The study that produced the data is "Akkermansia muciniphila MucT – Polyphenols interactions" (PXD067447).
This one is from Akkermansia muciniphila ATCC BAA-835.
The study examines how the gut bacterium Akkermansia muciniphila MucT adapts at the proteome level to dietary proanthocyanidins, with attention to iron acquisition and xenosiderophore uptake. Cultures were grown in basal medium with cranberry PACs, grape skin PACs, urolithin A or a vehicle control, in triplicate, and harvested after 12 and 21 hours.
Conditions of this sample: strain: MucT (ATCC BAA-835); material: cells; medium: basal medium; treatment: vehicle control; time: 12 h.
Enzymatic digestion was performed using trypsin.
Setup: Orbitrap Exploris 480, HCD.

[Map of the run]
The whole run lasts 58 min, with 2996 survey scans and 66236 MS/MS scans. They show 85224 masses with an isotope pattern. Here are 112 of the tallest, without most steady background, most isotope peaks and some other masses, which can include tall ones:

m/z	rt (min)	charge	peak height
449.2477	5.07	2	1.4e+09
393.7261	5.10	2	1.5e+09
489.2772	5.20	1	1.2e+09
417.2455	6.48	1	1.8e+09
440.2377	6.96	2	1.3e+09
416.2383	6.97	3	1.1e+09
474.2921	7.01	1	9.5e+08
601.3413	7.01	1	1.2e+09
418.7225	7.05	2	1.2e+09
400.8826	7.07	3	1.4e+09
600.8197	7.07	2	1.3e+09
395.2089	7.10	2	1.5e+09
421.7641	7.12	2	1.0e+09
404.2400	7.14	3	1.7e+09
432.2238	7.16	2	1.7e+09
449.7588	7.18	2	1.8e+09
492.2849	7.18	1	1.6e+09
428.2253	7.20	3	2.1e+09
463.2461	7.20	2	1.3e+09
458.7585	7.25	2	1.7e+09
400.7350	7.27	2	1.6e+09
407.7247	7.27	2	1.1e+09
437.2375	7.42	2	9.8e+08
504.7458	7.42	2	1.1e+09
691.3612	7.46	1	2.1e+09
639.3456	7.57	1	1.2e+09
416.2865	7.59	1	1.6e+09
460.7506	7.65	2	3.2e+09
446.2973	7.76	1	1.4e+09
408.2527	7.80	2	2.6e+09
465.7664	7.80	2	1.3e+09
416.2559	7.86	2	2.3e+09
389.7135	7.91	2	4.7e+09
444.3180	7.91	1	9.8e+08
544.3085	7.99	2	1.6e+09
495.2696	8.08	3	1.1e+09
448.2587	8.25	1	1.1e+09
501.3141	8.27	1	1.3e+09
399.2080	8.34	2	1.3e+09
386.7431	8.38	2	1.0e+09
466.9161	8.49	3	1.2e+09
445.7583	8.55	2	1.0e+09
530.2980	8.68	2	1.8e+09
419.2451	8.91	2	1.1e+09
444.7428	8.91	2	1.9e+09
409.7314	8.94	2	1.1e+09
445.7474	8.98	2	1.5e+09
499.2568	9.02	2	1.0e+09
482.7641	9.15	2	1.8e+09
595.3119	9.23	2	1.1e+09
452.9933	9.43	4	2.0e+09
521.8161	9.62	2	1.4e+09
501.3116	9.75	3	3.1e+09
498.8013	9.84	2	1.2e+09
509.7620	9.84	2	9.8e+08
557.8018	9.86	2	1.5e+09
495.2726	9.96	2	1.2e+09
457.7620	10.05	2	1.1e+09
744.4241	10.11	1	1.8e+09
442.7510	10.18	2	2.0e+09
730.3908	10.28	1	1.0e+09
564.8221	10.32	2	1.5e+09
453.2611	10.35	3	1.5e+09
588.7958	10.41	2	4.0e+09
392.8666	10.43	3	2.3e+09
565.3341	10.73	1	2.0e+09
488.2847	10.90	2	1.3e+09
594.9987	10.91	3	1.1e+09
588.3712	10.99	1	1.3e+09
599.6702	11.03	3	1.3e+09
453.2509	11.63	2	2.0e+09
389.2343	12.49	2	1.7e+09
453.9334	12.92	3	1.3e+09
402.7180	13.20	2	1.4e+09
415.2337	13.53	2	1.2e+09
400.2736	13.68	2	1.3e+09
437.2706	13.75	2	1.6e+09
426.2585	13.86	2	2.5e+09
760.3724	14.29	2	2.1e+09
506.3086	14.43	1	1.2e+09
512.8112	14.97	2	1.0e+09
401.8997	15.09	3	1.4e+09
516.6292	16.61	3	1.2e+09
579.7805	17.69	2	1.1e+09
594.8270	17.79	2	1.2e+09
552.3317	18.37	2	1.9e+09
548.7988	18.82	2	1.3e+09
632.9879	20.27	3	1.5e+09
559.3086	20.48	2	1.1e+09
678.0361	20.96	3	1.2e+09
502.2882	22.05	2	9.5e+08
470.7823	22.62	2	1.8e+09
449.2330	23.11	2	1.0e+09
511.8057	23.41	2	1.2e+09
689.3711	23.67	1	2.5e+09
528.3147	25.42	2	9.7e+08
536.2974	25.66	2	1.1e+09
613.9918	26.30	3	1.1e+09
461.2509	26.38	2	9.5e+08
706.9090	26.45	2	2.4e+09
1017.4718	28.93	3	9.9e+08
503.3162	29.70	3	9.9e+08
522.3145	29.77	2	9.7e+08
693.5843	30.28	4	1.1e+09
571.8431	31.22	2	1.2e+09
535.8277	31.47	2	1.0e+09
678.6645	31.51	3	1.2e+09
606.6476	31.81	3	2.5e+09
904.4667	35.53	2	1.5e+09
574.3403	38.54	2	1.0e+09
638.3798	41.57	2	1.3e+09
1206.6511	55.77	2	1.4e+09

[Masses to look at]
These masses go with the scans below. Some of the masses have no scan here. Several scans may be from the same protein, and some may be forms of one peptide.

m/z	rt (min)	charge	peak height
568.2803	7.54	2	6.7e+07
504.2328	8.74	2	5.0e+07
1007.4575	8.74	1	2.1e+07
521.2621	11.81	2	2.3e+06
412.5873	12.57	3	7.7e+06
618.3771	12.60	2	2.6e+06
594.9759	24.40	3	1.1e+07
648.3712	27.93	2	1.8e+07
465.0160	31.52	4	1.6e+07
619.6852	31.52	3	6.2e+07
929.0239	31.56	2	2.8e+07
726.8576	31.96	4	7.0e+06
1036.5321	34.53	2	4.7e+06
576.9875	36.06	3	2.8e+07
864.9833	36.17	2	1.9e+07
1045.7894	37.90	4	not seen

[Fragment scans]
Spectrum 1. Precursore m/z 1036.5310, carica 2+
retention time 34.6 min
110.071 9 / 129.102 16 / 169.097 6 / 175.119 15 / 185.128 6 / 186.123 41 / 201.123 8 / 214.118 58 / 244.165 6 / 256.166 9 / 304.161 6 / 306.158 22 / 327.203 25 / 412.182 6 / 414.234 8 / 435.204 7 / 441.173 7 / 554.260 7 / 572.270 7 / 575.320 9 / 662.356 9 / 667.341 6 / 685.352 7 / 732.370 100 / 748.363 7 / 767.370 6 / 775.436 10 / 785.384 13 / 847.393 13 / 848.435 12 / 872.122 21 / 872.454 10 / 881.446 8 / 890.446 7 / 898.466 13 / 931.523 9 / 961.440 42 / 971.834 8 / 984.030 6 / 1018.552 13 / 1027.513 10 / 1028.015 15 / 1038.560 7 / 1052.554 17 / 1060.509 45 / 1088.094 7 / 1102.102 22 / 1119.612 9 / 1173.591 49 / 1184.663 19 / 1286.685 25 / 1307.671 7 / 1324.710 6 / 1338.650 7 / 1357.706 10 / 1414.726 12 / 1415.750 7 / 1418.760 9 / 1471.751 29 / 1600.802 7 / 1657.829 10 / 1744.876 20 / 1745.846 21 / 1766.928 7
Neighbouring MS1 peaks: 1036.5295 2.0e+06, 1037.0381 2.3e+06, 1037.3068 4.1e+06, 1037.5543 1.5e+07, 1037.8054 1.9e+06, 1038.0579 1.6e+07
Peptide call: NVISGEGGALLVNDPSLMER as its M+1 isotope [0.99]
Protein: TDP-4-keto-6-deoxy-D-glucose transaminase (Amuc_0501, B2UNW9)
Assignments: 175.12 y1, 185.13 int AL, 186.12 a2, 201.12 int IS, 214.12 b2, 304.16 y2, 327.20 b3, 414.23 b4, 435.20 y3, 732.37 y6, 767.37 b9-H2O, 785.38 b9, 847.39 y7, 881.45 b10-NH3, 898.47 b10, 961.44 y8, 1027.51 prec-NH3 2+, 1028.02 prec-NH3 2+ isotope, 1060.51 y9, 1173.59 y10, 1286.69 y11, 1357.71 y12, 1414.73 y13, 1471.75 y14, 1600.80 y15, 1657.83 y16, 1744.88 y17

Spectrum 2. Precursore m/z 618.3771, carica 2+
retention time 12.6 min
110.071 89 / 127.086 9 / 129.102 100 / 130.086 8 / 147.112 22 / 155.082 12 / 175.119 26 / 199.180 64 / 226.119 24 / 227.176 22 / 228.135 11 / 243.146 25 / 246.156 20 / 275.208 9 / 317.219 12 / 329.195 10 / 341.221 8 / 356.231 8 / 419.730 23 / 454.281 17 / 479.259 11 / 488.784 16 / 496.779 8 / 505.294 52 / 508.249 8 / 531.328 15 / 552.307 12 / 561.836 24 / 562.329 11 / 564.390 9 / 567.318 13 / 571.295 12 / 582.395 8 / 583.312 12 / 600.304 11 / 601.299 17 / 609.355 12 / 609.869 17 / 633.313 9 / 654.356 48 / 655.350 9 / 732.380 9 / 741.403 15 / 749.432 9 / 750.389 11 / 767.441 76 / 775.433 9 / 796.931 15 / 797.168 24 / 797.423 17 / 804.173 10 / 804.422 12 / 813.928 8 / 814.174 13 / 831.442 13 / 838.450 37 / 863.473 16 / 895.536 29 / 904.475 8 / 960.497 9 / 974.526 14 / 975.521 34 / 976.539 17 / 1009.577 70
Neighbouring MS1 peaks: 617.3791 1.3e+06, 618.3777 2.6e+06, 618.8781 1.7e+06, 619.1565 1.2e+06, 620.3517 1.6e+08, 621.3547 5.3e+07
Peptide call: LINKLAEHGIK [0.99]
Protein: TDP-4-keto-6-deoxy-D-glucose transaminase (Amuc_0501, B2UNW9)
Assignments: 110.07 imm H, 129.10 y1-H2O, 130.09 y1-NH3, 147.11 y1, 199.18 a2, 227.18 b2, 228.14 int IN, 243.15 int NK, 317.22 y3, 341.22 b3, 356.23 int INK, 454.28 y4, 488.78 b9 2+, 496.78 y9-NH3 2+, 505.29 y9 2+, 561.84 y10 2+, 564.39 b5-H2O, 582.40 b5, 583.31 y5, 609.87 prec-NH3 2+, 654.36 y6, 749.43 y7-H2O, 767.44 y7, 895.54 y8, 1009.58 y9

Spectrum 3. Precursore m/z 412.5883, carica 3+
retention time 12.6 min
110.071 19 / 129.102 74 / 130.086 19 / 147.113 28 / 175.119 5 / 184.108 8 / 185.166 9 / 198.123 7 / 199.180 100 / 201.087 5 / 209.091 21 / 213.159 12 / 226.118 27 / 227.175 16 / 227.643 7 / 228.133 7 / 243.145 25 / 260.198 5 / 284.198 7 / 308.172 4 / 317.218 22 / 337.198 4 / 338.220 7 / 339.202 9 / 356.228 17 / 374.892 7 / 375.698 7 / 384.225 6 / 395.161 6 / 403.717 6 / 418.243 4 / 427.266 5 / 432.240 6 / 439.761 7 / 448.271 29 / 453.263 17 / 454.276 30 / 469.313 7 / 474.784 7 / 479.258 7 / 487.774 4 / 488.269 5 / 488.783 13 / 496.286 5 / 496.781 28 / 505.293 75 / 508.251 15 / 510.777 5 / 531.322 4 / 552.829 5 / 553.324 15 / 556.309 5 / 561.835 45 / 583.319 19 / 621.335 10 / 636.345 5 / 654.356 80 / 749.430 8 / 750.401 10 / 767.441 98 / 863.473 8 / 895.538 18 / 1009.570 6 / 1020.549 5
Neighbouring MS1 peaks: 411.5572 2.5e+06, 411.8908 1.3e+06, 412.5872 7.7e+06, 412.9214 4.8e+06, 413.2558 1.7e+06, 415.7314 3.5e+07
The same neutral mass as scan 2, at another charge and at about the same time. Recurring here: scan 2's y4, y5, y6, y7, y8, y9, y9 2+ and y10 2+.
Peptide call: LINKLAEHGIK [0.99]
Protein: TDP-4-keto-6-deoxy-D-glucose transaminase (Amuc_0501, B2UNW9)
Assignments: 110.07 imm H, 129.10 y1-H2O, 130.09 y1-NH3, 147.11 y1, 199.18 a2, 201.09 int AE, 227.18 b2, 227.64 y4 2+, 228.13 int IN, 243.15 int NK, 260.20 y2, 308.17 int HGI, 317.22 y3, 337.20 y9 3+, 356.23 int INK, 374.89 y10 3+, 384.23 y7 2+, 427.27 int NKLA, 439.76 y8-NH3 2+, 448.27 y8 2+, 454.28 y4, 469.31 b4, 488.78 b9 2+, 496.29 y9-H2O 2+, 496.78 y9-NH3 2+, 505.29 y9 2+, 552.83 y10-H2O 2+, 553.32 y10-NH3 2+, 561.84 y10 2+, 583.32 y5, 636.35 y6-H2O, 654.36 y6, 749.43 y7-H2O, 767.44 y7, 895.54 y8, 1009.57 y9

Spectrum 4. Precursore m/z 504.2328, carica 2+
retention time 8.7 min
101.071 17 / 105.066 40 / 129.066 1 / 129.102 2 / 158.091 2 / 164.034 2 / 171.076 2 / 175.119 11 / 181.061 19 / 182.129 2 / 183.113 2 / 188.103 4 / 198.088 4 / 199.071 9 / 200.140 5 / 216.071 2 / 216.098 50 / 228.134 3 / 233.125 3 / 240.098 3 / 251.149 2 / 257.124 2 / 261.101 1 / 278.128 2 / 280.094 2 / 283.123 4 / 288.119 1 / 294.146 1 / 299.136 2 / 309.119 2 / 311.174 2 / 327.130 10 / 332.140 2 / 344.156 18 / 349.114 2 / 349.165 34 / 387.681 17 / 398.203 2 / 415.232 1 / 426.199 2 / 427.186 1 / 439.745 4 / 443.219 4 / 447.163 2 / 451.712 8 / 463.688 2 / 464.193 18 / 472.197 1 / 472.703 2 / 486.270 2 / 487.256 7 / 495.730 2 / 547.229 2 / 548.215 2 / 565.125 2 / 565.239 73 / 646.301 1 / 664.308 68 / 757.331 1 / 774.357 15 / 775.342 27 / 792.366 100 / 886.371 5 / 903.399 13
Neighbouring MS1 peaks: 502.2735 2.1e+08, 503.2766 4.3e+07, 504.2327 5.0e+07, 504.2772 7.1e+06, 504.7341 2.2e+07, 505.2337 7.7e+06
Peptide call: SQQVTDACR [0.99]
Protein: Fumarate hydratase class I (Amuc_2144, B2UPS4)
Assignments: 101.07 imm Q, 158.09 y1-NH3, 175.12 y1, 188.10 a2, 198.09 b2-H2O, 199.07 b2-NH3, 200.14 int QV-CO, 216.10 b2, 228.13 int QV, 257.12 int QQ, 261.10 y2-NH3, 278.13 y2, 283.12 y5 2+, 288.12 int TDA, 327.13 b3-NH3, 332.14 y3-NH3, 344.16 b3, 349.17 y3, 387.68 y7-H2O 2+, 426.20 b4-NH3, 447.16 y4-NH3, 451.71 y8-H2O 2+, 464.19 y4, 547.23 y5-H2O, 548.22 y5-NH3, 565.24 y5, 646.30 y6-H2O, 664.31 y6, 774.36 y7-H2O, 775.34 y7-NH3, 792.37 y7, 903.40 y8-NH3

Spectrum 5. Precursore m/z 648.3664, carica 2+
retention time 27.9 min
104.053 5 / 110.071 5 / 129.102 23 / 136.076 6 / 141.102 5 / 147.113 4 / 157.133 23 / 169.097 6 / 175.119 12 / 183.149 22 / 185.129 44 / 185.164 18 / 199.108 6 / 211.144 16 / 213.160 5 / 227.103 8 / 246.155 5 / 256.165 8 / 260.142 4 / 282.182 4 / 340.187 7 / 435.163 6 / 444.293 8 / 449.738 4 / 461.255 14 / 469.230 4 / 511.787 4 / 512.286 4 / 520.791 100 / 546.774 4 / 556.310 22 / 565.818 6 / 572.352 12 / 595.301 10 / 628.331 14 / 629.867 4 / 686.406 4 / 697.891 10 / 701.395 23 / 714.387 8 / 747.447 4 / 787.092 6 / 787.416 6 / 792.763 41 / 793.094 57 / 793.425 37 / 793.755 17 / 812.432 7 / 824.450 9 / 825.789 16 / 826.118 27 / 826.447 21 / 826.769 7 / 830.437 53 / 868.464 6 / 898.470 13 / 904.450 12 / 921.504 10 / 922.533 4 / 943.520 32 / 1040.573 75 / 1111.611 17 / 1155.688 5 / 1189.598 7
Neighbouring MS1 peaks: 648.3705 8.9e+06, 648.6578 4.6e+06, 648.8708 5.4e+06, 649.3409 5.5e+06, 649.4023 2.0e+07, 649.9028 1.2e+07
Peptide call: ALAPLEEQGVLR [0.90]
Protein: TDP-4-keto-6-deoxy-D-glucose transaminase (Amuc_0501, B2UNW9)
Assignments: 141.10 int AP-CO, 157.13 a2, 169.10 int AP, 175.12 y1, 183.15 int PL-CO, 185.13 b2, 185.16 int VL-CO, 211.14 int PL, 213.16 int VL, 256.17 b3, 282.18 int LAP, 340.19 int PLE, 444.29 y4, 469.23 int PLEE, 511.79 y9-H2O 2+, 512.29 y9-H2O 2+ isotope, 520.79 y9 2+, 556.31 y10 2+, 572.35 y5, 701.40 y6, 812.43 y7-H2O, 830.44 y7, 943.52 y8, 1040.57 y9, 1111.61 y10

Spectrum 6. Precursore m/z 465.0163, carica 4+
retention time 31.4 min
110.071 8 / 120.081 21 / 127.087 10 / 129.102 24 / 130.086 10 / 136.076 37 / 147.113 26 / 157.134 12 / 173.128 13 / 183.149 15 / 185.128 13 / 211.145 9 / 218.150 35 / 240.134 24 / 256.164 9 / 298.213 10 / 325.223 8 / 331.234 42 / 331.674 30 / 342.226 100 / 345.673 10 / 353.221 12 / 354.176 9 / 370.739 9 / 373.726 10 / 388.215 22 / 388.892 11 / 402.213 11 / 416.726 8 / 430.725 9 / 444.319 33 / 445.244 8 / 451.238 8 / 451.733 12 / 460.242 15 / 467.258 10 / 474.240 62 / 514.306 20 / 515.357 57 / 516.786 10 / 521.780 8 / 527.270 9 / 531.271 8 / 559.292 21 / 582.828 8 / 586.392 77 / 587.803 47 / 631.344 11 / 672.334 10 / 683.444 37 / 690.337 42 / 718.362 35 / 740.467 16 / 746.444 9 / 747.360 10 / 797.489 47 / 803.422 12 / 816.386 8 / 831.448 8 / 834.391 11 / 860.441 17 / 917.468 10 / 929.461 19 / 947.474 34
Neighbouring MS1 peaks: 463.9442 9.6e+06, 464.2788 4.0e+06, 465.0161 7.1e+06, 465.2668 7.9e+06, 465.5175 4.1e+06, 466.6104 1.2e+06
Peptide call: KHGGFYLGSIGGPAAILAK [0.99]
Protein: Fumarate hydratase class I (Amuc_2144, B2UPS4)
Assignments: 110.07 imm H, 120.08 imm F, 129.10 y1-H2O, 130.09 y1-NH3, 136.08 imm Y, 147.11 y1, 157.13 int AI-CO, 185.13 int AI, 218.15 y2, 240.13 int PAA, 256.16 int AAI, 298.21 int AIL, 331.23 y3, 342.23 y7 2+, 345.67 b6 2+, 353.22 int PAAI, 370.74 y8 2+, 402.21 b7 2+, 430.73 b8 2+, 444.32 y4, 474.24 b9 2+, 515.36 y5, 521.78 b10-H2O 2+, 527.27 b5, 559.29 b11 2+, 586.39 y6, 587.80 b12 2+, 683.44 y7, 690.34 b6, 740.47 y8, 797.49 y9, 803.42 b7, 860.44 b8, 929.46 b9-H2O, 947.47 b9

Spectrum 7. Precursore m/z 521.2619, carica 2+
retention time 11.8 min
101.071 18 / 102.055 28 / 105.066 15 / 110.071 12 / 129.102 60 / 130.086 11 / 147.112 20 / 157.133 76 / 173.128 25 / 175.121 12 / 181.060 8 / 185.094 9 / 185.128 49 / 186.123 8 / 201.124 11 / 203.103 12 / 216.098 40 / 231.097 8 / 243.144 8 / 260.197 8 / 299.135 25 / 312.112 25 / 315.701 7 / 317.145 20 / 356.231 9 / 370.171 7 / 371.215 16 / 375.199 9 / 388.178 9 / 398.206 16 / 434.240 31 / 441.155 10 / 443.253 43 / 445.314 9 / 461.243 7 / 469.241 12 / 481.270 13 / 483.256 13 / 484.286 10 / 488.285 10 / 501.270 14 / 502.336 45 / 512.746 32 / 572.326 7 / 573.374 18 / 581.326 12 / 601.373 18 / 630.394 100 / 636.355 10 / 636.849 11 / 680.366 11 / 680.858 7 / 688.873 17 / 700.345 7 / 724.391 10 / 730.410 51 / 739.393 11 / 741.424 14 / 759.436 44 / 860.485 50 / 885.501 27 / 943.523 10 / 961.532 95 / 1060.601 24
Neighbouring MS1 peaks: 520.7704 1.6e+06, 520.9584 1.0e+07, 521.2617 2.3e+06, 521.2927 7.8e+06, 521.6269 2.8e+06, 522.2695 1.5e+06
Peptide call: C[+71.0371]HELLAER [0.90]
Protein: TDP-4-keto-6-deoxy-D-glucose transaminase (Amuc_0501, B2UNW9)
Assignments: 102.06 imm E, 110.07 imm H, 175.12 y1, 312.11 b2, 375.20 y3, 434.24 y7 2+, 441.16 b3, 488.29 y4, 512.75 prec-NH3 2+, 601.37 y5, 730.41 y6

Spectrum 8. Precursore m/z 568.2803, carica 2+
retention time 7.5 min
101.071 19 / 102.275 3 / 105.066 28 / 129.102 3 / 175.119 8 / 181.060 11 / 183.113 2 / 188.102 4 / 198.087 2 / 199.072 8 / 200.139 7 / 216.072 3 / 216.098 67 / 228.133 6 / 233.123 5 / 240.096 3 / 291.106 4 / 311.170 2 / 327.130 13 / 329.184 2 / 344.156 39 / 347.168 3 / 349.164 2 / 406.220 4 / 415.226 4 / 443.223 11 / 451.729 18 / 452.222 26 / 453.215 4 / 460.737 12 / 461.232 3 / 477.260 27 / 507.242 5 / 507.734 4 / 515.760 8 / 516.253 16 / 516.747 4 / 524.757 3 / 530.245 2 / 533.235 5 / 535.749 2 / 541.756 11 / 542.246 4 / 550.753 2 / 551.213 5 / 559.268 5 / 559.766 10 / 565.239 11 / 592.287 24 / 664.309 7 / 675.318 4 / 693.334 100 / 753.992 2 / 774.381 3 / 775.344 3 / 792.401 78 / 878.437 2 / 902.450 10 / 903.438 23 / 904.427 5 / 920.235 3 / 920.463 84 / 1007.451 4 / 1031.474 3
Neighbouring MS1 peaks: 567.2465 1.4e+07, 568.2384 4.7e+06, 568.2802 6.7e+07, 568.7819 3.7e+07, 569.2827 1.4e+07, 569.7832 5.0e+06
Against scan 4, this peptide measures about 128.10 Da heavier. The peaks in common include scan 4's b2 and b3. Moved by the same mass, divided by the ion's charge: scan 4's y2 to 406.22 (y3 here), y3 to 477.26 (y4 here), y4 to 592.29 (y5 here), y5 to 693.33 (y6 here), y5 2+ to 347.17 (y6 2+ here).
Peptide call: SQQVTDACRK [0.99]
Protein: Fumarate hydratase class I (Amuc_2144, B2UPS4)
Assignments: 101.07 imm Q, 129.10 y1-H2O, 188.10 a2, 198.09 b2-H2O, 199.07 b2-NH3, 200.14 int QV-CO, 216.10 b2, 228.13 int QV, 311.17 int QVT-H2O, 327.13 b3-NH3, 329.18 int QVT, 344.16 b3, 347.17 y6 2+, 406.22 y3, 415.23 a4, 443.22 b4, 451.73 y8-H2O 2+, 452.22 y8-NH3 2+, 460.74 y8 2+, 477.26 y4, 515.76 y9-H2O 2+, 516.25 y9-NH3 2+, 524.76 y9 2+, 559.27 prec-H2O 2+, 559.77 prec-NH3 2+, 592.29 y5, 675.32 y6-H2O, 693.33 y6, 792.40 y7, 902.45 y8-H2O, 903.44 y8-NH3, 920.46 y8

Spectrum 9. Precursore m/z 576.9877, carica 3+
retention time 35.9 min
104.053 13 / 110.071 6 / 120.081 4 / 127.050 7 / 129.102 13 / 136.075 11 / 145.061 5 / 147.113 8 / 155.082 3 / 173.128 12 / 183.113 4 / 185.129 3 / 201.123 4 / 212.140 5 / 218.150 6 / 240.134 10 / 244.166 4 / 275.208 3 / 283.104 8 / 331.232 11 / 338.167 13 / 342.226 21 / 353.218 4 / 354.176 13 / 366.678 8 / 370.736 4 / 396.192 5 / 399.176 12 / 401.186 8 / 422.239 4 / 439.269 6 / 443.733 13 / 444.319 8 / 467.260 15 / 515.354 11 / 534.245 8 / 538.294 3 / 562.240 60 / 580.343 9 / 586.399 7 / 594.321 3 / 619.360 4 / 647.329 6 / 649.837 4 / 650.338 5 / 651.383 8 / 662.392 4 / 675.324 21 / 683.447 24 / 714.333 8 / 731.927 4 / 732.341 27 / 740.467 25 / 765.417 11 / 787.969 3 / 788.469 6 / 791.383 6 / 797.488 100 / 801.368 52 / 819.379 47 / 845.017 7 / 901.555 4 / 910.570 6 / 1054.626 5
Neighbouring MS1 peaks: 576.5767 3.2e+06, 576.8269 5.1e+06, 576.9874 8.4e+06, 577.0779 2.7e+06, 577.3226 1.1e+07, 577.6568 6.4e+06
Relative to scan 6, the neutral mass is about 128.09 Da lighter. The peaks in common include scan 6's y4, y5, y6, y7, y7 2+, y8, y8 2+ and y9. Moved by the same mass, divided by the ion's charge: that scan's b5 to 399.18 (b4 here), b6 to 562.24 (b5 here), b7 to 675.32 (b6 here), b7 2+ to 338.17 (b6 2+ here), b8 to 732.34 (b7 here).
Peptide call: HGGFYLGSIGGPAAILAK [0.99]
Protein: Fumarate hydratase class I (Amuc_2144, B2UPS4)
Assignments: 110.07 imm H, 120.08 imm F, 127.05 int GS-H2O, 129.10 y1-H2O, 136.08 imm Y, 145.06 int GS, 147.11 y1, 155.08 int GP, 185.13 int AI, 201.12 y2-NH3, 218.15 y2, 240.13 int PAA, 331.23 y3, 338.17 b6 2+, 342.23 y7 2+, 353.22 int PAAI, 366.68 b7 2+, 370.74 y8 2+, 399.18 b4, 401.19 b8-H2O 2+, 444.32 y4, 515.35 y5, 534.25 a5, 562.24 b5, 586.40 y6, 647.33 a6, 675.32 b6, 683.45 y7, 714.33 b7-H2O, 732.34 b7, 740.47 y8, 791.38 a8, 797.49 y9, 801.37 b8-H2O, 819.38 b8, 910.57 y10, 1054.63 y12

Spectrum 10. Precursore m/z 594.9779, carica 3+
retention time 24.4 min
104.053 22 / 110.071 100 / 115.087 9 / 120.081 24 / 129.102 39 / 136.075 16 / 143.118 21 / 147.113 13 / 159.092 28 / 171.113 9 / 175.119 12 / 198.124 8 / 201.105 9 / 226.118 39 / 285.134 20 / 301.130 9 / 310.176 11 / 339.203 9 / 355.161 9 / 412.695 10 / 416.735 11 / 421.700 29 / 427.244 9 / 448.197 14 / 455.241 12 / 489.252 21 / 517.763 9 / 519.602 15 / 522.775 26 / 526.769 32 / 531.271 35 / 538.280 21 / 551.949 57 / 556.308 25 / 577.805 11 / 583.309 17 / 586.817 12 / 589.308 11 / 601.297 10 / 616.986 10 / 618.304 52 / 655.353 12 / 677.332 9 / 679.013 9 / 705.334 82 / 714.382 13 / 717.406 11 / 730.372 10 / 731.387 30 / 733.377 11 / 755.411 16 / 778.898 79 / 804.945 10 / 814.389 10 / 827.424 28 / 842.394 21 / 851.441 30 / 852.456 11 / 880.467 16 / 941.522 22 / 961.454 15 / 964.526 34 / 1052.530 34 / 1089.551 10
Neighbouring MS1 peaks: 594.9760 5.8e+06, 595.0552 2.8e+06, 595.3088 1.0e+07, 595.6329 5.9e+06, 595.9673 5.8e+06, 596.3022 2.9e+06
Peptide call: AVFHYIPLHSSPAGMR [0.99]
Protein: TDP-4-keto-6-deoxy-D-glucose transaminase (Amuc_0501, B2UNW9)
Assignments: 104.05 imm M, 110.07 imm H, 120.08 imm F, 136.08 imm Y, 143.12 a2, 171.11 b2, 175.12 y1, 226.12 int PAG, 285.13 int FH, 301.13 int HY, 412.70 y8-H2O 2+, 421.70 y8 2+, 427.24 a4, 448.20 int FHY, 455.24 b4, 489.25 y13 3+, 517.76 y10-H2O 2+, 526.77 y10 2+, 531.27 y5, 583.31 b10 2+, 618.30 b5, 705.33 y7, 730.37 b14-H2O 2+, 731.39 b6, 733.38 y13 2+, 842.39 y8, 941.52 b8, 1052.53 y10
Probably co-isolated: MPPEQLKFHEELMR (3+), giving 677.33 y5, 814.39 y6, 961.45 y7, 1089.55 y8

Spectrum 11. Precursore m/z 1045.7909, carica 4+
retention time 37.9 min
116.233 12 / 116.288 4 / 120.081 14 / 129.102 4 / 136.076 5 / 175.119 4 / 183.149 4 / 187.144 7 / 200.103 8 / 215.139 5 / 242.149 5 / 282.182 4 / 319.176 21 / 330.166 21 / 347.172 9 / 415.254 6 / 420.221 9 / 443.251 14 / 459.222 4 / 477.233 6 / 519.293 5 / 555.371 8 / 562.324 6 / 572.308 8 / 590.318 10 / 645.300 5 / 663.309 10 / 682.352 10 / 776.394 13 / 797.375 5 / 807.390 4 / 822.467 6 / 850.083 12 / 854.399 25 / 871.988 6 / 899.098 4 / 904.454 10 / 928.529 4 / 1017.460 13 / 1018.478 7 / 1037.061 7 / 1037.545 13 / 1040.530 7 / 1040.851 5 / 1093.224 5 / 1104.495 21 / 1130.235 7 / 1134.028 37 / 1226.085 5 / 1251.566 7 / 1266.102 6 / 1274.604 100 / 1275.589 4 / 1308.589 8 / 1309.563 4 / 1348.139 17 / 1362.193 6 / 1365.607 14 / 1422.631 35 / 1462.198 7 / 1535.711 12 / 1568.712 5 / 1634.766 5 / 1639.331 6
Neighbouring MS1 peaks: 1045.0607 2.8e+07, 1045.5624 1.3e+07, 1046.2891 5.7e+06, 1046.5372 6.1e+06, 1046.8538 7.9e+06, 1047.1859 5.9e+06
Peptide call: not identified

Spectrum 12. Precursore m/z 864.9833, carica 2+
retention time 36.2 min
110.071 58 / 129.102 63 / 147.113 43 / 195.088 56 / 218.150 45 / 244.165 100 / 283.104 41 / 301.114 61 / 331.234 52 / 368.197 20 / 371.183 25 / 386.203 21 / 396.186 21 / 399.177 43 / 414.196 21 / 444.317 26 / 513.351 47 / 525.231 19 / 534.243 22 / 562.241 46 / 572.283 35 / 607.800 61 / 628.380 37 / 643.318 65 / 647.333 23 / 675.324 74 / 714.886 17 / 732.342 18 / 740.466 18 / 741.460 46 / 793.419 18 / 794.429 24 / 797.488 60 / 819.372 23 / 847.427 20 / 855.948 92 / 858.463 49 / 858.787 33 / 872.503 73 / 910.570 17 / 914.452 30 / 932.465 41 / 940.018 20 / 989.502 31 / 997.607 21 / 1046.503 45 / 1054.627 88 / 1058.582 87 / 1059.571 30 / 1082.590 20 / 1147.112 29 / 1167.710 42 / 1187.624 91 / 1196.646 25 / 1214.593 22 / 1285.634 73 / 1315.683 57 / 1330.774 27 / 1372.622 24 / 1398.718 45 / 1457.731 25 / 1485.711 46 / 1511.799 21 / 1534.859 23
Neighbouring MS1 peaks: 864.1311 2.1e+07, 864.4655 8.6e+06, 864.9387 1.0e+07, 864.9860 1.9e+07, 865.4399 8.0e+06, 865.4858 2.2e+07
Same neutral mass as scan 9, at another charge and at about the same time. Shared peaks include that scan's y1, y2, y3, y4, y8, y9, y10 and y12.
Peptide call: HGGFYLGSIGGPAAILAK [0.90]
Protein: Fumarate hydratase class I (Amuc_2144, B2UPS4)
Assignments: 110.07 imm H, 129.10 y1-H2O, 147.11 y1, 195.09 b2, 218.15 y2, 331.23 y3, 371.18 a4, 399.18 b4, 444.32 y4, 534.24 a5, 562.24 b5, 572.28 b12 2+, 607.80 b13 2+, 643.32 b14 2+, 647.33 a6, 675.32 b6, 732.34 b7, 740.47 y8, 797.49 y9, 819.37 b8, 910.57 y10, 914.45 b9-H2O, 932.47 b9, 997.61 y11, 1046.50 b11, 1054.63 y12, 1167.71 y13, 1214.59 b13, 1285.63 b14, 1330.77 y14, 1398.72 b15, 1511.80 b16, 1534.86 y16

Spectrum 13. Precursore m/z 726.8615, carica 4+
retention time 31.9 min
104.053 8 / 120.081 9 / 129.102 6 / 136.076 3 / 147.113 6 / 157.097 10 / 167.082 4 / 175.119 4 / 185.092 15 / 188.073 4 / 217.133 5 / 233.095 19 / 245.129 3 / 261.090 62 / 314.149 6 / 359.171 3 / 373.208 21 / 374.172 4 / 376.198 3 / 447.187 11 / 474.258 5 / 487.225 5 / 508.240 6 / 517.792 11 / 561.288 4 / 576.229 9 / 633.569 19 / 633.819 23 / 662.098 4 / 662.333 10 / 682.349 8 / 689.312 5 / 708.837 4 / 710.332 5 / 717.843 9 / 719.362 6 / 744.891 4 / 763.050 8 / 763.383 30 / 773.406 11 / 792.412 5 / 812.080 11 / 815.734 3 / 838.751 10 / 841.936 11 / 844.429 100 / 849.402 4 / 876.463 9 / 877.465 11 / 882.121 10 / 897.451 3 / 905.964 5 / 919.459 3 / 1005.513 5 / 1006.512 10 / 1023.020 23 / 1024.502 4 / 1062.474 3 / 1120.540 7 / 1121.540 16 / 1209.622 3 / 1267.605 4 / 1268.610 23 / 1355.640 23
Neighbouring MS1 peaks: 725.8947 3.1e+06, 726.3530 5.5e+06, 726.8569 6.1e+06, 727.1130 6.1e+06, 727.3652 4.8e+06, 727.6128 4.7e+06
Peptide call: MEIPFNQPHQHGPELDYIRDAIQR [0.90]
Protein: TDP-4-keto-6-deoxy-D-glucose transaminase (Amuc_0501, B2UNW9)
Assignments: 104.05 imm M, 120.08 imm F, 136.08 imm Y, 175.12 y1, 217.13 int PF-CO, 233.10 a2, 245.13 int PF, 261.09 b2, 359.17 int PFN, 374.17 b3, 517.79 y8 2+, 633.57 y21 4+, 633.82 y21 4+ isotope, 682.35 y17 3+, 708.84 b12 2+, 744.89 y12 2+, 763.05 y19 3+, 773.41 y13 2+, 812.08 y20 3+, 841.94 y14 2+, 844.43 y21 3+, 882.12 y22 3+, 897.45 y15-NH3 2+, 905.96 y15 2+, 1023.02 y17 2+

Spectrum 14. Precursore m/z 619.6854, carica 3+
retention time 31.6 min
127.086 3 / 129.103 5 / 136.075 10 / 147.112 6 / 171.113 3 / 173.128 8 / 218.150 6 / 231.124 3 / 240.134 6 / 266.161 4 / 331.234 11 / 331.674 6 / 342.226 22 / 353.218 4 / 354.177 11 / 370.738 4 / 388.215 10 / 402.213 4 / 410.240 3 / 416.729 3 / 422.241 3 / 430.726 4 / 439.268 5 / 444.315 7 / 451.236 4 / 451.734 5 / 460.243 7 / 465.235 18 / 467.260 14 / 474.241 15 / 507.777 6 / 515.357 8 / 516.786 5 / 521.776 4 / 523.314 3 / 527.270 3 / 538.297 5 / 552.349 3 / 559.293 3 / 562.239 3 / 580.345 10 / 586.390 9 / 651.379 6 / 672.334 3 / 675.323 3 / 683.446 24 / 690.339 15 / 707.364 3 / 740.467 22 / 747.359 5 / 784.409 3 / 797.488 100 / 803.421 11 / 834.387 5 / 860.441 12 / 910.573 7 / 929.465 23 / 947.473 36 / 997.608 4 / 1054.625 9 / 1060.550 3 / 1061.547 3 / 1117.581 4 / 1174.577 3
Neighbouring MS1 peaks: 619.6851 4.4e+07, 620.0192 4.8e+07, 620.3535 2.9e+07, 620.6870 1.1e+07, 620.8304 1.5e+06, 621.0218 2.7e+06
The same neutral mass as scan 6, in a different charge state and at about the same time. Recurring here: that scan's y4, y5, y6, y7, y7 2+, y8, y8 2+ and y9.
Peptide call: KHGGFYLGSIGGPAAILAK [0.99]
Protein: Fumarate hydratase class I (Amuc_2144, B2UPS4)
Assignments: 129.10 y1-H2O, 136.08 imm Y, 147.11 y1, 171.11 int LG, 218.15 y2, 240.13 int PAA, 266.16 b2, 331.23 y3, 342.23 y7 2+, 353.22 int PAAI, 370.74 y8 2+, 402.21 b7 2+, 430.73 b8 2+, 444.32 y4, 465.24 b9-H2O 2+, 474.24 b9 2+, 515.36 y5, 521.78 b10-H2O 2+, 527.27 b5, 559.29 b11 2+, 586.39 y6, 672.33 b6-H2O, 683.45 y7, 690.34 b6, 707.36 b15 2+, 740.47 y8, 797.49 y9, 803.42 b7, 860.44 b8, 910.57 y10, 929.47 b9-H2O, 947.47 b9, 997.61 y11, 1054.63 y12, 1060.55 b10, 1061.55 b10 isotope, 1117.58 b11

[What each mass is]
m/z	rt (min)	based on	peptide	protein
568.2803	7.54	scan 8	SQQVTDACRK	Fumarate hydratase class I (B2UPS4)
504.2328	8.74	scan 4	SQQVTDACR	Fumarate hydratase class I (B2UPS4)
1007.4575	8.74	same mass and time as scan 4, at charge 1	SQQVTDACR	Fumarate hydratase class I (B2UPS4)
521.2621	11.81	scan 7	C[+71.0371]HELLAER	TDP-4-keto-6-deoxy-D-glucose transaminase (B2UNW9)
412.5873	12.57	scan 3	LINKLAEHGIK	TDP-4-keto-6-deoxy-D-glucose transaminase (B2UNW9)
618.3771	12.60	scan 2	LINKLAEHGIK	TDP-4-keto-6-deoxy-D-glucose transaminase (B2UNW9)
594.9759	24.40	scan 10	AVFHYIPLHSSPAGMR	TDP-4-keto-6-deoxy-D-glucose transaminase (B2UNW9)
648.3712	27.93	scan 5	ALAPLEEQGVLR	TDP-4-keto-6-deoxy-D-glucose transaminase (B2UNW9)
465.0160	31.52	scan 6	KHGGFYLGSIGGPAAILAK	Fumarate hydratase class I (B2UPS4)
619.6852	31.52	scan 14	KHGGFYLGSIGGPAAILAK	Fumarate hydratase class I (B2UPS4)
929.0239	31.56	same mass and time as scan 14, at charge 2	KHGGFYLGSIGGPAAILAK	Fumarate hydratase class I (B2UPS4)
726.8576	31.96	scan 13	MEIPFNQPHQHGPELDYIRDAIQR	TDP-4-keto-6-deoxy-D-glucose transaminase (B2UNW9)
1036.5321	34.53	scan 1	NVISGEGGALLVNDPSLMER as its M+1 isotope	TDP-4-keto-6-deoxy-D-glucose transaminase (B2UNW9)
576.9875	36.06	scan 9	HGGFYLGSIGGPAAILAK	Fumarate hydratase class I (B2UPS4)
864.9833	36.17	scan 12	HGGFYLGSIGGPAAILAK	Fumarate hydratase class I (B2UPS4)
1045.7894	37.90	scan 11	no label	-

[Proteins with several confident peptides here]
- Scans 1, 2, 3, 5, 7, 10 and 13: 6 peptides of TDP-4-keto-6-deoxy-D-glucose transaminase (Amuc_0501, B2UNW9). These scans cover residues 1-24, 37-44, 183-202, 267-278 and 306-332 of its 379 residues.
- Scans 4, 6, 8, 9, 12 and 14: 4 peptides of Fumarate hydratase class I (Amuc_2144, B2UPS4). These scans cover residues 466-493 of its 548 residues.